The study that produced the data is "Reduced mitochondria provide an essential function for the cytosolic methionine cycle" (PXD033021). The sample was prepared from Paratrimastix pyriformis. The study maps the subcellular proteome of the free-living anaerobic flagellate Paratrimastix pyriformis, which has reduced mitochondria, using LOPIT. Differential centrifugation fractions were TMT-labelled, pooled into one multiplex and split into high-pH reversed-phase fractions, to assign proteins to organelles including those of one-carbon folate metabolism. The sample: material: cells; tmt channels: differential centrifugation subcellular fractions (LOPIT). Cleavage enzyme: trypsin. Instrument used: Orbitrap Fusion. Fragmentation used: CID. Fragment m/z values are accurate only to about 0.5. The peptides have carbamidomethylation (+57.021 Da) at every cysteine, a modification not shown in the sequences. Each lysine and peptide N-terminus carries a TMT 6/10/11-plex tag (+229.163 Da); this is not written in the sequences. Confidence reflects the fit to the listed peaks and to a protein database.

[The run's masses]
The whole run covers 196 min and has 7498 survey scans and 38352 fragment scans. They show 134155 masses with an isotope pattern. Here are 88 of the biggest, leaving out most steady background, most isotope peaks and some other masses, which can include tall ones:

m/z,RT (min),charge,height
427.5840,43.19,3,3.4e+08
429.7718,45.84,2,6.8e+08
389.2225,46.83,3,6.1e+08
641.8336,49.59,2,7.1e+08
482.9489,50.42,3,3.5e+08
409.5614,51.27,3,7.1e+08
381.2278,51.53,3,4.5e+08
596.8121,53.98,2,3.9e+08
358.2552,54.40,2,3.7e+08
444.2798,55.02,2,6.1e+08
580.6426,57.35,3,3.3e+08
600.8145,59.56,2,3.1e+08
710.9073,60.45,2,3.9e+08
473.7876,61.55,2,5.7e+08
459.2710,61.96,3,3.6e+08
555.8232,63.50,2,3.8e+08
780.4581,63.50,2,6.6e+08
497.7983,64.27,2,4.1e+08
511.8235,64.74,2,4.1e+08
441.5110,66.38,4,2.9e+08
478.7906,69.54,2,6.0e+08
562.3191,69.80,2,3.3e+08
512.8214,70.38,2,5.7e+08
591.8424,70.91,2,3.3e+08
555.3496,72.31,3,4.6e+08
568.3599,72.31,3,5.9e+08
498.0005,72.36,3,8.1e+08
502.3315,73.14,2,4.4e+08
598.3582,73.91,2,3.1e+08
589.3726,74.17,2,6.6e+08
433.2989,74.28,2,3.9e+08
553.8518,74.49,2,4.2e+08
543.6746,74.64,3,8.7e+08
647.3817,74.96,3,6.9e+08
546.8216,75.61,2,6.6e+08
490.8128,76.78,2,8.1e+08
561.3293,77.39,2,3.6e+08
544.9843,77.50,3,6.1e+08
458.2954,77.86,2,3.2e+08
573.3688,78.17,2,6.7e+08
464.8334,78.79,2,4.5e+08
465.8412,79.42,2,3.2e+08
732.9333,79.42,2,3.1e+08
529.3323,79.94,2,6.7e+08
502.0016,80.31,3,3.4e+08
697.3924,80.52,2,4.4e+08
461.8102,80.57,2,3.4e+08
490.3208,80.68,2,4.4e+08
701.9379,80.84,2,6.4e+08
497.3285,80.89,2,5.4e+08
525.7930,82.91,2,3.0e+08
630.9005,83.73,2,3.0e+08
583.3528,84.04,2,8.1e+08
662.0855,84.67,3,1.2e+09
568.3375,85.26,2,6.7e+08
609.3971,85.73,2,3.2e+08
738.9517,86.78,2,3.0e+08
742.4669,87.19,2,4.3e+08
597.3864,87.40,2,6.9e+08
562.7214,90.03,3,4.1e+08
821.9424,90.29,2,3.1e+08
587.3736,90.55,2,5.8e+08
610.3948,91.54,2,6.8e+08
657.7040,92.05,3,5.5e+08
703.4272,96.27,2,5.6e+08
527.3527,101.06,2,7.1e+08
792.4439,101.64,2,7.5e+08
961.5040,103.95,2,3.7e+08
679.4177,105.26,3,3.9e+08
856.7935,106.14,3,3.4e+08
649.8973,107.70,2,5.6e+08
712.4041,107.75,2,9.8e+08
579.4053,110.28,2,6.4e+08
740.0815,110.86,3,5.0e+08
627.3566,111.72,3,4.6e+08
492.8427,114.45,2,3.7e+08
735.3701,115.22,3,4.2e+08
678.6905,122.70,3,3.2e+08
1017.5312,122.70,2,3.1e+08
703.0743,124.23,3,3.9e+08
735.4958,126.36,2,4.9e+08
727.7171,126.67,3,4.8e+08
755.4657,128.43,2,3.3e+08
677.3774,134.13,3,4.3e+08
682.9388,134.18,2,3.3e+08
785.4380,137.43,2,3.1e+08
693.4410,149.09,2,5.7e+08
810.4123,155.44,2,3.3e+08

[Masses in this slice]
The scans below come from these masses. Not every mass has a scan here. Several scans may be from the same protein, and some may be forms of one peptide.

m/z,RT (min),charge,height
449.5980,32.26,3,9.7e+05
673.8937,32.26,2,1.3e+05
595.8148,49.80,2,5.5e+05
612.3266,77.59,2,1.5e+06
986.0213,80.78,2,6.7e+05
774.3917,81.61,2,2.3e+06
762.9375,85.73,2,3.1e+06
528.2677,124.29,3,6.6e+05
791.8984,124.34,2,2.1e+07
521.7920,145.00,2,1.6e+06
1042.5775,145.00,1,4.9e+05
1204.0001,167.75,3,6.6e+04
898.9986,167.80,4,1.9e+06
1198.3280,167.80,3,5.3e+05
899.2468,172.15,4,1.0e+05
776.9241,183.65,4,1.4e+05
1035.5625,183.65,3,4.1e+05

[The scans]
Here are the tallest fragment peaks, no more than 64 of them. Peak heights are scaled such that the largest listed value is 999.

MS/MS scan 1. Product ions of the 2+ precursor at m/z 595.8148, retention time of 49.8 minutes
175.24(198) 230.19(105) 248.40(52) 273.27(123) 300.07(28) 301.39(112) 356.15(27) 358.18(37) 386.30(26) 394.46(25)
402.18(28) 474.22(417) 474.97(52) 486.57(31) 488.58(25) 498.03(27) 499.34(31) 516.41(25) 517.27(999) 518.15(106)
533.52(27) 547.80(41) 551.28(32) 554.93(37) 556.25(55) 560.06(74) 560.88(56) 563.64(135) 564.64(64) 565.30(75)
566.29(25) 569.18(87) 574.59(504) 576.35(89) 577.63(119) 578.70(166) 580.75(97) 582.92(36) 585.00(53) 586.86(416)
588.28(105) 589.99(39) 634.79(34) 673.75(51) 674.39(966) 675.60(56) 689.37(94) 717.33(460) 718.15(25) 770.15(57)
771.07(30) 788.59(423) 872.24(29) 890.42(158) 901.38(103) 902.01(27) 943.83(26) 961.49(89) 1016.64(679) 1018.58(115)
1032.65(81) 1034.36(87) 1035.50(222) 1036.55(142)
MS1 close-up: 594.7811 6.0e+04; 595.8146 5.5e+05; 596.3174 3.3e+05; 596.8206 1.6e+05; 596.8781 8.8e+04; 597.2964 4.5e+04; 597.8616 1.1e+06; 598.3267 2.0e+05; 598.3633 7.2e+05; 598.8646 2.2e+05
Top candidate: ATDAEAIDR
Reliability: confident
Close rivals: none
From: Narbonolide/10-deoxymethynolide synthase PikA1 (PAPYR_8948, A0ABQ8U9J5)
Peaks accounted for: 175.24 is y1 +R; 474.22 is y4 +AID; 674.39 is y6 +AE; 890.42 is y8 +TD; 402.18 is b2 +AT; 517.27 is b3 +D; 588.28 is b4 +A; 717.33 is b5 +E; 788.59 is b6 +A; 901.38 is b7 +I; 1016.64 is b8 +D; 499.34 is b3-H2O; 273.27 is a1; 689.37 is a5; 586.86 is p-H2O++; 518.15 is b3 isotope; 718.15 is b5 isotope

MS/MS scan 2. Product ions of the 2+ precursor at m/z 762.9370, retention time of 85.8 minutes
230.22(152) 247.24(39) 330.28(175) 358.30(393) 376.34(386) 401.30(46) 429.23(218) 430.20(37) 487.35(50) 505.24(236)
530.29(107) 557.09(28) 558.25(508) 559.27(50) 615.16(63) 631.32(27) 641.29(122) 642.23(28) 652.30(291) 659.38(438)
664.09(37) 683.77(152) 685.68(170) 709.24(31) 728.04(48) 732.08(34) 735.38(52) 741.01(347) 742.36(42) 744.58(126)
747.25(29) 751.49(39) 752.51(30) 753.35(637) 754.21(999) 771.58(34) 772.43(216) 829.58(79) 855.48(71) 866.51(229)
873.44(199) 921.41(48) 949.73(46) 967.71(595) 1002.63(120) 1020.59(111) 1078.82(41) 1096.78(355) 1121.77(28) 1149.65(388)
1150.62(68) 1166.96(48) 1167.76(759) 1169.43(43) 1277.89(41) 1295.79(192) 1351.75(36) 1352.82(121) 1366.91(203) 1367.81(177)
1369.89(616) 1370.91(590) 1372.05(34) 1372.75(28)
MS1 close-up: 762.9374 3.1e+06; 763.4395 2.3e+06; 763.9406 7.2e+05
Top candidate: QAETITFEK
Reliability: confident
Close rivals: none
From: Narbonolide/10-deoxymethynolide synthase PikA1 (PAPYR_8948, A0ABQ8U9J5)
Peaks accounted for: 376.34 is y1 +K; 505.24 is y2 +E; 652.30 is y3 +F; 753.35 is y4 +T; 866.51 is y5 +I; 967.71 is y6 +T; 1096.78 is y7 +E; 1167.76 is y8 +A; 358.30 is b1 +Q; 429.23 is b2 +A; 558.25 is b3 +E; 659.38 is b4 +T; 772.43 is b5 +I; 873.44 is b6 +T; 1020.59 is b7 +F; 1149.65 is b8 +E; 487.35 is y2-H2O; 735.38 is y4-H2O; 949.73 is y6-H2O; 641.29 is b4-H2O; 855.48 is b6-H2O; 1002.63 is b7-H2O; 330.28 is a1; 401.30 is a2; 530.29 is a3; 631.32 is a4; 754.21 is p-H2O++; 430.20 is b2 isotope; 559.27 is b3 isotope

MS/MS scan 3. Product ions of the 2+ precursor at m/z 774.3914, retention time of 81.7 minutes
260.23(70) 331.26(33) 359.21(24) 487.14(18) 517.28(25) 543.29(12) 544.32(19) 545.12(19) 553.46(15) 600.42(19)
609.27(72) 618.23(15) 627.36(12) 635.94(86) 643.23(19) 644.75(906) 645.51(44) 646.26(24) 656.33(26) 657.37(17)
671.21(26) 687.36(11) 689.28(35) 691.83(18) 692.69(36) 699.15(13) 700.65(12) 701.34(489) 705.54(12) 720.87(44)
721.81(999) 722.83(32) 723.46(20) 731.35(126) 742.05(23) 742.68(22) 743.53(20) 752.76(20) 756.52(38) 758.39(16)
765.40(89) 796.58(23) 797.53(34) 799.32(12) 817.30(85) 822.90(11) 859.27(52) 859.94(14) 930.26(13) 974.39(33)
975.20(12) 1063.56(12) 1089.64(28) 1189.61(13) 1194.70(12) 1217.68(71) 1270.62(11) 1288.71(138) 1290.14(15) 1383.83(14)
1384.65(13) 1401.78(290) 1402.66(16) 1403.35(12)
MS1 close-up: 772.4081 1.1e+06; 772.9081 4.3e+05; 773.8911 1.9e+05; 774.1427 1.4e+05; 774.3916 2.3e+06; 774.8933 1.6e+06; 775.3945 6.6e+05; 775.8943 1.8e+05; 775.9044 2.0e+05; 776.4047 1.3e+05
Top candidate: EGTTIQDDQALQ
Reliability: confident
Close rivals: none
From: Narbonolide/10-deoxymethynolide synthase PikA1 (PAPYR_8948, A0ABQ8U9J5)
Peaks accounted for: 260.23 is y2 +LQ; 689.28 is y6; 817.30 is y7 +Q; 359.21 is b1 +E; 517.28 is b3 +GT; 731.35 is b5 +TI; 974.39 is b7 +QD; 1089.64 is b8 +D; 1217.68 is b9 +Q; 1288.71 is b10 +A; 1401.78 is b11 +L; 765.40 is p-H2O++; 975.20 is b7 isotope; 1402.66 is b11 isotope

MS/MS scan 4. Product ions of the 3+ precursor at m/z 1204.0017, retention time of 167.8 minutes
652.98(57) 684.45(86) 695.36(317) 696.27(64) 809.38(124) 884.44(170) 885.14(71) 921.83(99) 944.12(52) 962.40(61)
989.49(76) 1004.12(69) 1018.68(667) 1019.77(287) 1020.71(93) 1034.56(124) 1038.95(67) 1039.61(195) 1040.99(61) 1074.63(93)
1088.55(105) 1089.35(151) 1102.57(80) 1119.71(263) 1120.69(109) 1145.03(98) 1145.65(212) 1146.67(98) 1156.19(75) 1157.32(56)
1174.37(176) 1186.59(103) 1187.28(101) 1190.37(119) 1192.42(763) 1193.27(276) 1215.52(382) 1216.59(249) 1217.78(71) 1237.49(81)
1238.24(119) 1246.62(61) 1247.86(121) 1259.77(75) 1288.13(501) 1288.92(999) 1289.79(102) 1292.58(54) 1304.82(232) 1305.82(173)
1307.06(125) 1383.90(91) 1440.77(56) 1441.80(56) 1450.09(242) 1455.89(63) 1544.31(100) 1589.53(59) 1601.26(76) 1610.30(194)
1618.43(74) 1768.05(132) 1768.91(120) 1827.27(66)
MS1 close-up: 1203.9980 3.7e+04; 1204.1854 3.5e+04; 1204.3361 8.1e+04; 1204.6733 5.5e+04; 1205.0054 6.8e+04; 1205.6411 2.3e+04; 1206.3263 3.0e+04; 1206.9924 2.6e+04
Top candidate: GAQVVECELPAGQQAPLVVLGQTPLLGMM[Oxidation]K selected as M+1
Reliability: possible
Close rivals: GAQVVECELPAGQQAPLVVLGQTPLLGM[Oxidation]MK selected as M+1 (possible)
From: Narbonolide/10-deoxymethynolide synthase PikA1 (PAPYR_8948, A0ABQ8U9J5)
Peaks accounted for, assuming the first: 1034.56 is y7; 921.83 is y15++; 684.45 is b5; 1102.57 is b8 +ECE; 1215.52 is b9 +L; 1440.77 is b12 +PAG; 1768.05 is b15 +QQA; 884.44 is b15++; 989.49 is b17++ +PL; 1038.95 is b18++ +V; 1088.55 is b19++ +V; 1145.03 is b20++ +L; 1237.49 is b22++ +GQ; 1288.13 is b23++ +T; 1450.09 is b26++ +PLL; 1544.31 is b28++ +GM; 1246.62 is y9-NH3; 1216.59 is b9 isotope; 1441.80 is b12 isotope; 1768.91 is b15 isotope

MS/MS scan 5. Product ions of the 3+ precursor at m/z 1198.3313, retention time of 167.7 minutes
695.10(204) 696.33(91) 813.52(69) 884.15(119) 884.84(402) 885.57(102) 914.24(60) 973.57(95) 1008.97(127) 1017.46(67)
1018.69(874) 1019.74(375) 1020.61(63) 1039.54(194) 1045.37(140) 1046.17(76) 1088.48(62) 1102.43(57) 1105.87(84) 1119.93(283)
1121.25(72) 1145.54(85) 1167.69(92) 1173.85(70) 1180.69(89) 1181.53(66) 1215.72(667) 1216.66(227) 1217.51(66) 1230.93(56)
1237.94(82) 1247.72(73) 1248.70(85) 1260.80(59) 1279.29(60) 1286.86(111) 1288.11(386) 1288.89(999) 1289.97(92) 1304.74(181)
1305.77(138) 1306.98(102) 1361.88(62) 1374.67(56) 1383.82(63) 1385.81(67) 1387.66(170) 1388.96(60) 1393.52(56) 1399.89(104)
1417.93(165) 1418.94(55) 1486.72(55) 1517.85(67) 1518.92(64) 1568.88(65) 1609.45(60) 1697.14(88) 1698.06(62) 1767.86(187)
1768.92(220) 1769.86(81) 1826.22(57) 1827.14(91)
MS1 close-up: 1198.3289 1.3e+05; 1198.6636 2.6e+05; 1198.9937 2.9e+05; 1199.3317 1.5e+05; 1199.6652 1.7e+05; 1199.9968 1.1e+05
Top candidate: GAQVVECELPAGQQAPLVVLGQTPLLGMMK
Reliability: probable
Close rivals: none
From: Narbonolide/10-deoxymethynolide synthase PikA1 (PAPYR_8948, A0ABQ8U9J5)
Peaks accounted for: 1018.69 is y7; 1119.93 is y8 +T; 1247.72 is y9 +Q; 1304.74 is y10 +G; 1417.93 is y11 +L; 1826.22 is y15; 1105.87 is y19++; 813.52 is b6; 973.57 is b7 +C; 1102.43 is b8 +E; 1215.72 is b9 +L; 1383.82 is b11 +PA; 1568.88 is b13 +GQ; 1697.14 is b14 +Q; 1767.86 is b15 +A; 884.84 is b15++; 1039.54 is b18++ +PLV; 1145.54 is b20++ +VL; 1173.85 is b21++ +G; 1237.94 is b22++ +Q; 1288.11 is b23++ +T; 1393.52 is b25++ +PL; 1286.86 is y10-H2O; 1399.89 is y11-H2O; 1279.29 is b23-H2O++; 1019.74 is y7 isotope; 1216.66 is b9 isotope; 1305.77 is y10 isotope; 1418.94 is y11 isotope; 1698.06 is b14 isotope; 1768.92 is b15 isotope

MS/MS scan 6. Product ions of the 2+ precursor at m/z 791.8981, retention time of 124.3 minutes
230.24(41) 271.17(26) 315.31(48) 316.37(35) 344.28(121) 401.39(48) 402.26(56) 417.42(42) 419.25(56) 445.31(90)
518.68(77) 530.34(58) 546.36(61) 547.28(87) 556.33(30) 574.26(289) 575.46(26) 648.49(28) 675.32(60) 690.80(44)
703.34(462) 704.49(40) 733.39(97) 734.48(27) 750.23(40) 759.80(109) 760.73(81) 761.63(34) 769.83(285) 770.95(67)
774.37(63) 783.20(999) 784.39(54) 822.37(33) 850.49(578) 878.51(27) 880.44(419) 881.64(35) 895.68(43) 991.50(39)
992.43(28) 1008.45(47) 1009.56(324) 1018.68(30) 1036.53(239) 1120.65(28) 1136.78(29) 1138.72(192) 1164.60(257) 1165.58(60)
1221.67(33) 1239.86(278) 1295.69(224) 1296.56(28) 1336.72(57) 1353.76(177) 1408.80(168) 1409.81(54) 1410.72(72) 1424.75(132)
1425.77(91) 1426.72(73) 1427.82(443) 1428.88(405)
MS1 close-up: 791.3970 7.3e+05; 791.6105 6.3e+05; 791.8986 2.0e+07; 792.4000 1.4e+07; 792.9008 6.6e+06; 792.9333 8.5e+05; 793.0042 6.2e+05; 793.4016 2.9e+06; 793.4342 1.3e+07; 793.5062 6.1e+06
Top candidate: NTEEFWQMLR
Reliability: confident
Close rivals: none
From: Narbonolide/10-deoxymethynolide synthase PikA1 (PAPYR_8948, A0ABQ8U9J5)
Peaks accounted for: 419.25 is y3 +MLR; 547.28 is y4 +Q; 733.39 is y5 +W; 880.44 is y6 +F; 1009.56 is y7 +E; 1138.72 is y8 +E; 344.28 is b1 +N; 445.31 is b2 +T; 574.26 is b3 +E; 703.34 is b4 +E; 850.49 is b5 +F; 1036.53 is b6 +W; 1164.60 is b7 +Q; 1295.69 is b8 +M; 1408.80 is b9 +L; 271.17 is y2-NH3; 402.26 is y3-NH3; 530.34 is y4-NH3; 991.50 is y7-H2O; 1120.65 is y8-H2O; 1221.67 is y9-H2O; 556.33 is b3-H2O; 1018.68 is b6-H2O; 417.42 is a2; 546.36 is a3; 675.32 is a4; 783.20 is p-H2O++; 704.49 is b4 isotope; 734.48 is y5 isotope; 1165.58 is b7 isotope; 1296.56 is b8 isotope; 1409.81 is b9 isotope

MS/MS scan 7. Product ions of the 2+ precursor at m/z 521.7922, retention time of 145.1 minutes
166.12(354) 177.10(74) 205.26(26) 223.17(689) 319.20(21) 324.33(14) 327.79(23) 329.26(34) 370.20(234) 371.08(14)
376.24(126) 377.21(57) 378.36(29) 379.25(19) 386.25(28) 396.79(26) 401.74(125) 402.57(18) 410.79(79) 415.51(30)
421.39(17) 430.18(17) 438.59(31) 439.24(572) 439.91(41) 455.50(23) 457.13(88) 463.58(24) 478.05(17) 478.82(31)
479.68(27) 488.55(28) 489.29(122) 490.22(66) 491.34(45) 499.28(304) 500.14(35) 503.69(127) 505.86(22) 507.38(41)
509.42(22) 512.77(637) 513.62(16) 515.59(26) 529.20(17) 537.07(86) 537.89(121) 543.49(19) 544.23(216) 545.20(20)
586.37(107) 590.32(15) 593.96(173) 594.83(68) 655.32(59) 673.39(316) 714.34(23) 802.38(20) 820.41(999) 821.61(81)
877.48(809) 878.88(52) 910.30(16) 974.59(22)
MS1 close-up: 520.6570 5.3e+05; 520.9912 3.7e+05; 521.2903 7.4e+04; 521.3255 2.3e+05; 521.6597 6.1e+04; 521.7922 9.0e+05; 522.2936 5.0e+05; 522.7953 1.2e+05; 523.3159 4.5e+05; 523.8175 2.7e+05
Top candidate: VGISSFGF
Reliability: confident
Close rivals: none
From: Narbonolide/10-deoxymethynolide synthase PikA1 (PAPYR_8948, A0ABQ8U9J5)
Peaks accounted for: 166.12 is y1 +F; 223.17 is y2 +G; 370.20 is y3 +F; 457.13 is y4 +S; 544.23 is y5 +S; 714.34 is y7 +GI; 329.26 is b1 +V; 386.25 is b2 +G; 499.28 is b3 +I; 586.37 is b4 +S; 673.39 is b5 +S; 820.41 is b6 +F; 877.48 is b7 +G; 655.32 is b5-H2O; 802.38 is b6-H2O; 512.77 is p-H2O++; 371.08 is y3 isotope; 500.14 is b3 isotope; 545.20 is y5 isotope; 821.61 is b6 isotope

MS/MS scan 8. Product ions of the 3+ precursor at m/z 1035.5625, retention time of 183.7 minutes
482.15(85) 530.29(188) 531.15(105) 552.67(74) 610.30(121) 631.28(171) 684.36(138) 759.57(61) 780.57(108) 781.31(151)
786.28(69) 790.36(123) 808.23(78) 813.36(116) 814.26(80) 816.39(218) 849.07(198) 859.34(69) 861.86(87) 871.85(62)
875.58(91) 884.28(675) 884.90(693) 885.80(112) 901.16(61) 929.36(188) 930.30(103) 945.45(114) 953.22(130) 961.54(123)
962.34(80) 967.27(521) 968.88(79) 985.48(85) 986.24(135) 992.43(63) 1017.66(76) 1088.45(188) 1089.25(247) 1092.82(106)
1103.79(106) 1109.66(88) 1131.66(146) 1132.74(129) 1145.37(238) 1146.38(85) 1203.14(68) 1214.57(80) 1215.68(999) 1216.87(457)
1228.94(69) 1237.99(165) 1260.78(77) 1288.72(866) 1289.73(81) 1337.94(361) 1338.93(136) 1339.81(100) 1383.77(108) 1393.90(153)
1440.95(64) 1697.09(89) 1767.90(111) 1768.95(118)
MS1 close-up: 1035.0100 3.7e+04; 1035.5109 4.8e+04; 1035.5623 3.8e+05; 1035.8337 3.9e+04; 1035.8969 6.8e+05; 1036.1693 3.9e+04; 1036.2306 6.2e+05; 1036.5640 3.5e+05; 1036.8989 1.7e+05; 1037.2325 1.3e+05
Compared with scan 5, the neutral mass is about 488.31 Da lighter. The peaks in common include that scan's b6, b9, b11, b15, b15++, b20++ and b22++. Moved by the same mass: scan 5's y7 to 530.29 (y5 here), y8 to 631.28 (y6 here), y9 to 759.57 (y7 here), y10 to 816.39 (y8 here), y11 to 929.36 (y9 here).
Top candidate: GAQVVECELPAGQQAPLVVLGQTPLLGM
Reliability: probable
Close rivals: none
From: Narbonolide/10-deoxymethynolide synthase PikA1 (PAPYR_8948, A0ABQ8U9J5)
Peaks accounted for: 530.29 is y5; 631.28 is y6 +T; 759.57 is y7 +Q; 816.39 is y8 +G; 929.36 is y9 +L; 1337.94 is y13; 684.36 is b5; 813.36 is b6 +E; 1215.68 is b9 +CEL; 1383.77 is b11 +PA; 849.07 is b14++ +GQQ; 1767.90 is b15 +A; 884.90 is b15++; 1088.45 is b19++; 1145.37 is b20++ +L; 1237.99 is b22++ +GQ; 1109.66 is y11-H2O; 875.58 is b15-H2O++; 1440.95 is b26-H2O++; 945.45 is a7; 930.30 is y9 isotope; 1216.87 is b9 isotope; 1338.93 is y13 isotope; 1768.95 is b15 isotope

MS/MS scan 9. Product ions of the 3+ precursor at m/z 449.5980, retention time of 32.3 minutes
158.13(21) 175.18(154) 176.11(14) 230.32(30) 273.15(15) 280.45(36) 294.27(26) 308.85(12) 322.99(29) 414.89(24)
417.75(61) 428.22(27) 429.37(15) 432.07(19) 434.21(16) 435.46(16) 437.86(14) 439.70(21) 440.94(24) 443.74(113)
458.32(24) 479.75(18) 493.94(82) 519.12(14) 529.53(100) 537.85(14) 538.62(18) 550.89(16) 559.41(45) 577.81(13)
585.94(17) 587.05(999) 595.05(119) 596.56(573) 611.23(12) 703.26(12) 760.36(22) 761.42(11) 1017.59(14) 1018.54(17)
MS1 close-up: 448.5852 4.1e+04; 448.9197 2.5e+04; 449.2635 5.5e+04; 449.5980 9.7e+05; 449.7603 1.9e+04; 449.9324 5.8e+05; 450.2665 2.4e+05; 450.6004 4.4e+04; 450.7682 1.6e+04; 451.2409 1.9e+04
Top candidate: KGPSSAADR
Reliability: confident
Close rivals: none
From: Narbonolide/10-deoxymethynolide synthase PikA1 (PAPYR_8948, A0ABQ8U9J5)
Peaks accounted for: 175.18 is y1 +R; 760.36 is y8; 294.27 is b1++ +K; 322.99 is b2++ +G; 414.89 is b4++ +PS; 458.32 is b5++ +S; 493.94 is b6++ +A; 529.53 is b7++ +A; 587.05 is b8++ +D; 158.13 is y1-NH3; 559.41 is a1; 443.74 is p-H2O+++; 761.42 is y8 isotope

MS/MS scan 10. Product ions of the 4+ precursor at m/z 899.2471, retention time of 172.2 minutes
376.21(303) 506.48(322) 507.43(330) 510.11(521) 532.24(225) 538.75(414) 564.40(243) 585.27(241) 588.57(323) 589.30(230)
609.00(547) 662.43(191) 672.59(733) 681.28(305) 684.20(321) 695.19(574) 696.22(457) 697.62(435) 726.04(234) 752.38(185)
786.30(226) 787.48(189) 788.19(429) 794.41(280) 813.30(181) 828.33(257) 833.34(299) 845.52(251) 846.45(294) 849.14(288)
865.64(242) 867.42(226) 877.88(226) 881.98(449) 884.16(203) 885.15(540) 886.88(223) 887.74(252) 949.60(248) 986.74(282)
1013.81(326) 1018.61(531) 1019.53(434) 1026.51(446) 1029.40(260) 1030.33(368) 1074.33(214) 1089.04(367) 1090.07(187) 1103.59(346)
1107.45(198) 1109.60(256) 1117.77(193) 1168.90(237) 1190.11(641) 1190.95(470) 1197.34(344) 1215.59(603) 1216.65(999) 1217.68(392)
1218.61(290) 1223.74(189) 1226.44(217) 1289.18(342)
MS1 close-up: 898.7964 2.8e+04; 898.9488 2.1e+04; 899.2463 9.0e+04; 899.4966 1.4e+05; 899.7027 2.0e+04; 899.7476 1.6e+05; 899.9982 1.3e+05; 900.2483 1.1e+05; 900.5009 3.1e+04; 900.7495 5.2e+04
Top candidate: GAQVVECELPAGQQAPLVVLGQTPLLGMMK selected as M+1
Reliability: possible
Close rivals: GAQVVECELPAGQQ[Deamidated]APLVVLGQTPLLGMMK (unlikely); GAQVVECELPAGQ[Deamidated]QAPLVVLGQTPLLGMMK (unlikely); GAQVVECELPAGQQAPLVVLGQ[Deamidated]TPLLGMMK (unlikely)
From: Narbonolide/10-deoxymethynolide synthase PikA1 (PAPYR_8948, A0ABQ8U9J5), if the peptide is right
Peaks accounted for, assuming the first: 376.21 is y1 +K; 507.43 is y2 +M; 695.19 is y4 +GM; 1018.61 is y7 +PLL; 1190.11 is y21++; 585.27 is b4; 813.30 is b6 +VE; 1215.59 is b9 +CEL; 849.14 is b14++; 1089.04 is b19++; 1019.53 is y7 isotope

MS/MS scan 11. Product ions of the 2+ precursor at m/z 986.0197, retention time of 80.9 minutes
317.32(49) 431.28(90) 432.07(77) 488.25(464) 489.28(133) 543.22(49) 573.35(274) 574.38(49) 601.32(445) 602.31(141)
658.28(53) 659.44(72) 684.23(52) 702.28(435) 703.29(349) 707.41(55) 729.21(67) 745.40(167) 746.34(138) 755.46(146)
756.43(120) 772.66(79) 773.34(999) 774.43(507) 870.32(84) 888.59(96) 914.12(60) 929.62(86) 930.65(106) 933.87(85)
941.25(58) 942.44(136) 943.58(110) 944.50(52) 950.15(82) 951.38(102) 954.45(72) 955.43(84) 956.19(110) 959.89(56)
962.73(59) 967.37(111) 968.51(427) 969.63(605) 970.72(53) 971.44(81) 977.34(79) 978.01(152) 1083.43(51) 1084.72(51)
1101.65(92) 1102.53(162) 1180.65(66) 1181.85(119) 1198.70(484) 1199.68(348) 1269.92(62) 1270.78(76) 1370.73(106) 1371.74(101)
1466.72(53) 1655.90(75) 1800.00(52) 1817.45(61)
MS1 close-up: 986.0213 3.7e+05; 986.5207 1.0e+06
Top candidate: no reliable match

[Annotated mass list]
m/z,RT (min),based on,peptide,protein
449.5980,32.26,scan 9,KGPSSAADR,Narbonolide/10-deoxymethynolide synthase PikA1 (A0ABQ8U9J5)
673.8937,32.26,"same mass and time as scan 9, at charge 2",KGPSSAADR,Narbonolide/10-deoxymethynolide synthase PikA1 (A0ABQ8U9J5)
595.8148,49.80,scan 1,ATDAEAIDR,Narbonolide/10-deoxymethynolide synthase PikA1 (A0ABQ8U9J5)
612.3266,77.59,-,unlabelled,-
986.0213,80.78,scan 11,unlabelled,-
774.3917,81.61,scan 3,EGTTIQDDQALQ,Narbonolide/10-deoxymethynolide synthase PikA1 (A0ABQ8U9J5)
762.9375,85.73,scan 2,QAETITFEK,Narbonolide/10-deoxymethynolide synthase PikA1 (A0ABQ8U9J5)
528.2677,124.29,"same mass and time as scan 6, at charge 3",NTEEFWQMLR,Narbonolide/10-deoxymethynolide synthase PikA1 (A0ABQ8U9J5)
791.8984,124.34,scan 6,NTEEFWQMLR,Narbonolide/10-deoxymethynolide synthase PikA1 (A0ABQ8U9J5)
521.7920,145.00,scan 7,VGISSFGF,Narbonolide/10-deoxymethynolide synthase PikA1 (A0ABQ8U9J5)
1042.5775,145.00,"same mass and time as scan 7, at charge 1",VGISSFGF,Narbonolide/10-deoxymethynolide synthase PikA1 (A0ABQ8U9J5)
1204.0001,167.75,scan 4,GAQVVECELPAGQQAPLVVLGQTPLLGMM[Oxidation]K selected as M+1 (site uncertain),Narbonolide/10-deoxymethynolide synthase PikA1 (A0ABQ8U9J5)
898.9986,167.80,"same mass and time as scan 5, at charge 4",GAQVVECELPAGQQAPLVVLGQTPLLGMMK,Narbonolide/10-deoxymethynolide synthase PikA1 (A0ABQ8U9J5)
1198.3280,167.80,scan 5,GAQVVECELPAGQQAPLVVLGQTPLLGMMK,Narbonolide/10-deoxymethynolide synthase PikA1 (A0ABQ8U9J5)
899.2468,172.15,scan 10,GAQVVECELPAGQQAPLVVLGQTPLLGMMK selected as M+1 (uncertain),"Narbonolide/10-deoxymethynolide synthase PikA1 (A0ABQ8U9J5), if the peptide is right"
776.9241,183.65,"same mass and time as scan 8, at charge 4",GAQVVECELPAGQQAPLVVLGQTPLLGM,Narbonolide/10-deoxymethynolide synthase PikA1 (A0ABQ8U9J5)
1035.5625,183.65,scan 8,GAQVVECELPAGQQAPLVVLGQTPLLGM,Narbonolide/10-deoxymethynolide synthase PikA1 (A0ABQ8U9J5)

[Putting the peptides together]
- Scans 1, 2, 3, 4, 5, 6, 7, 8 and 9: 8 peptides of Narbonolide/10-deoxymethynolide synthase PikA1 (PAPYR_8948, A0ABQ8U9J5). These scans cover residues 11055-11063, 11135-11164, 11533-11541, 11558-11569, 11672-11681, 12062-12069 and 12084-12092 of its 17079 residues. Scan 10 may belong here too.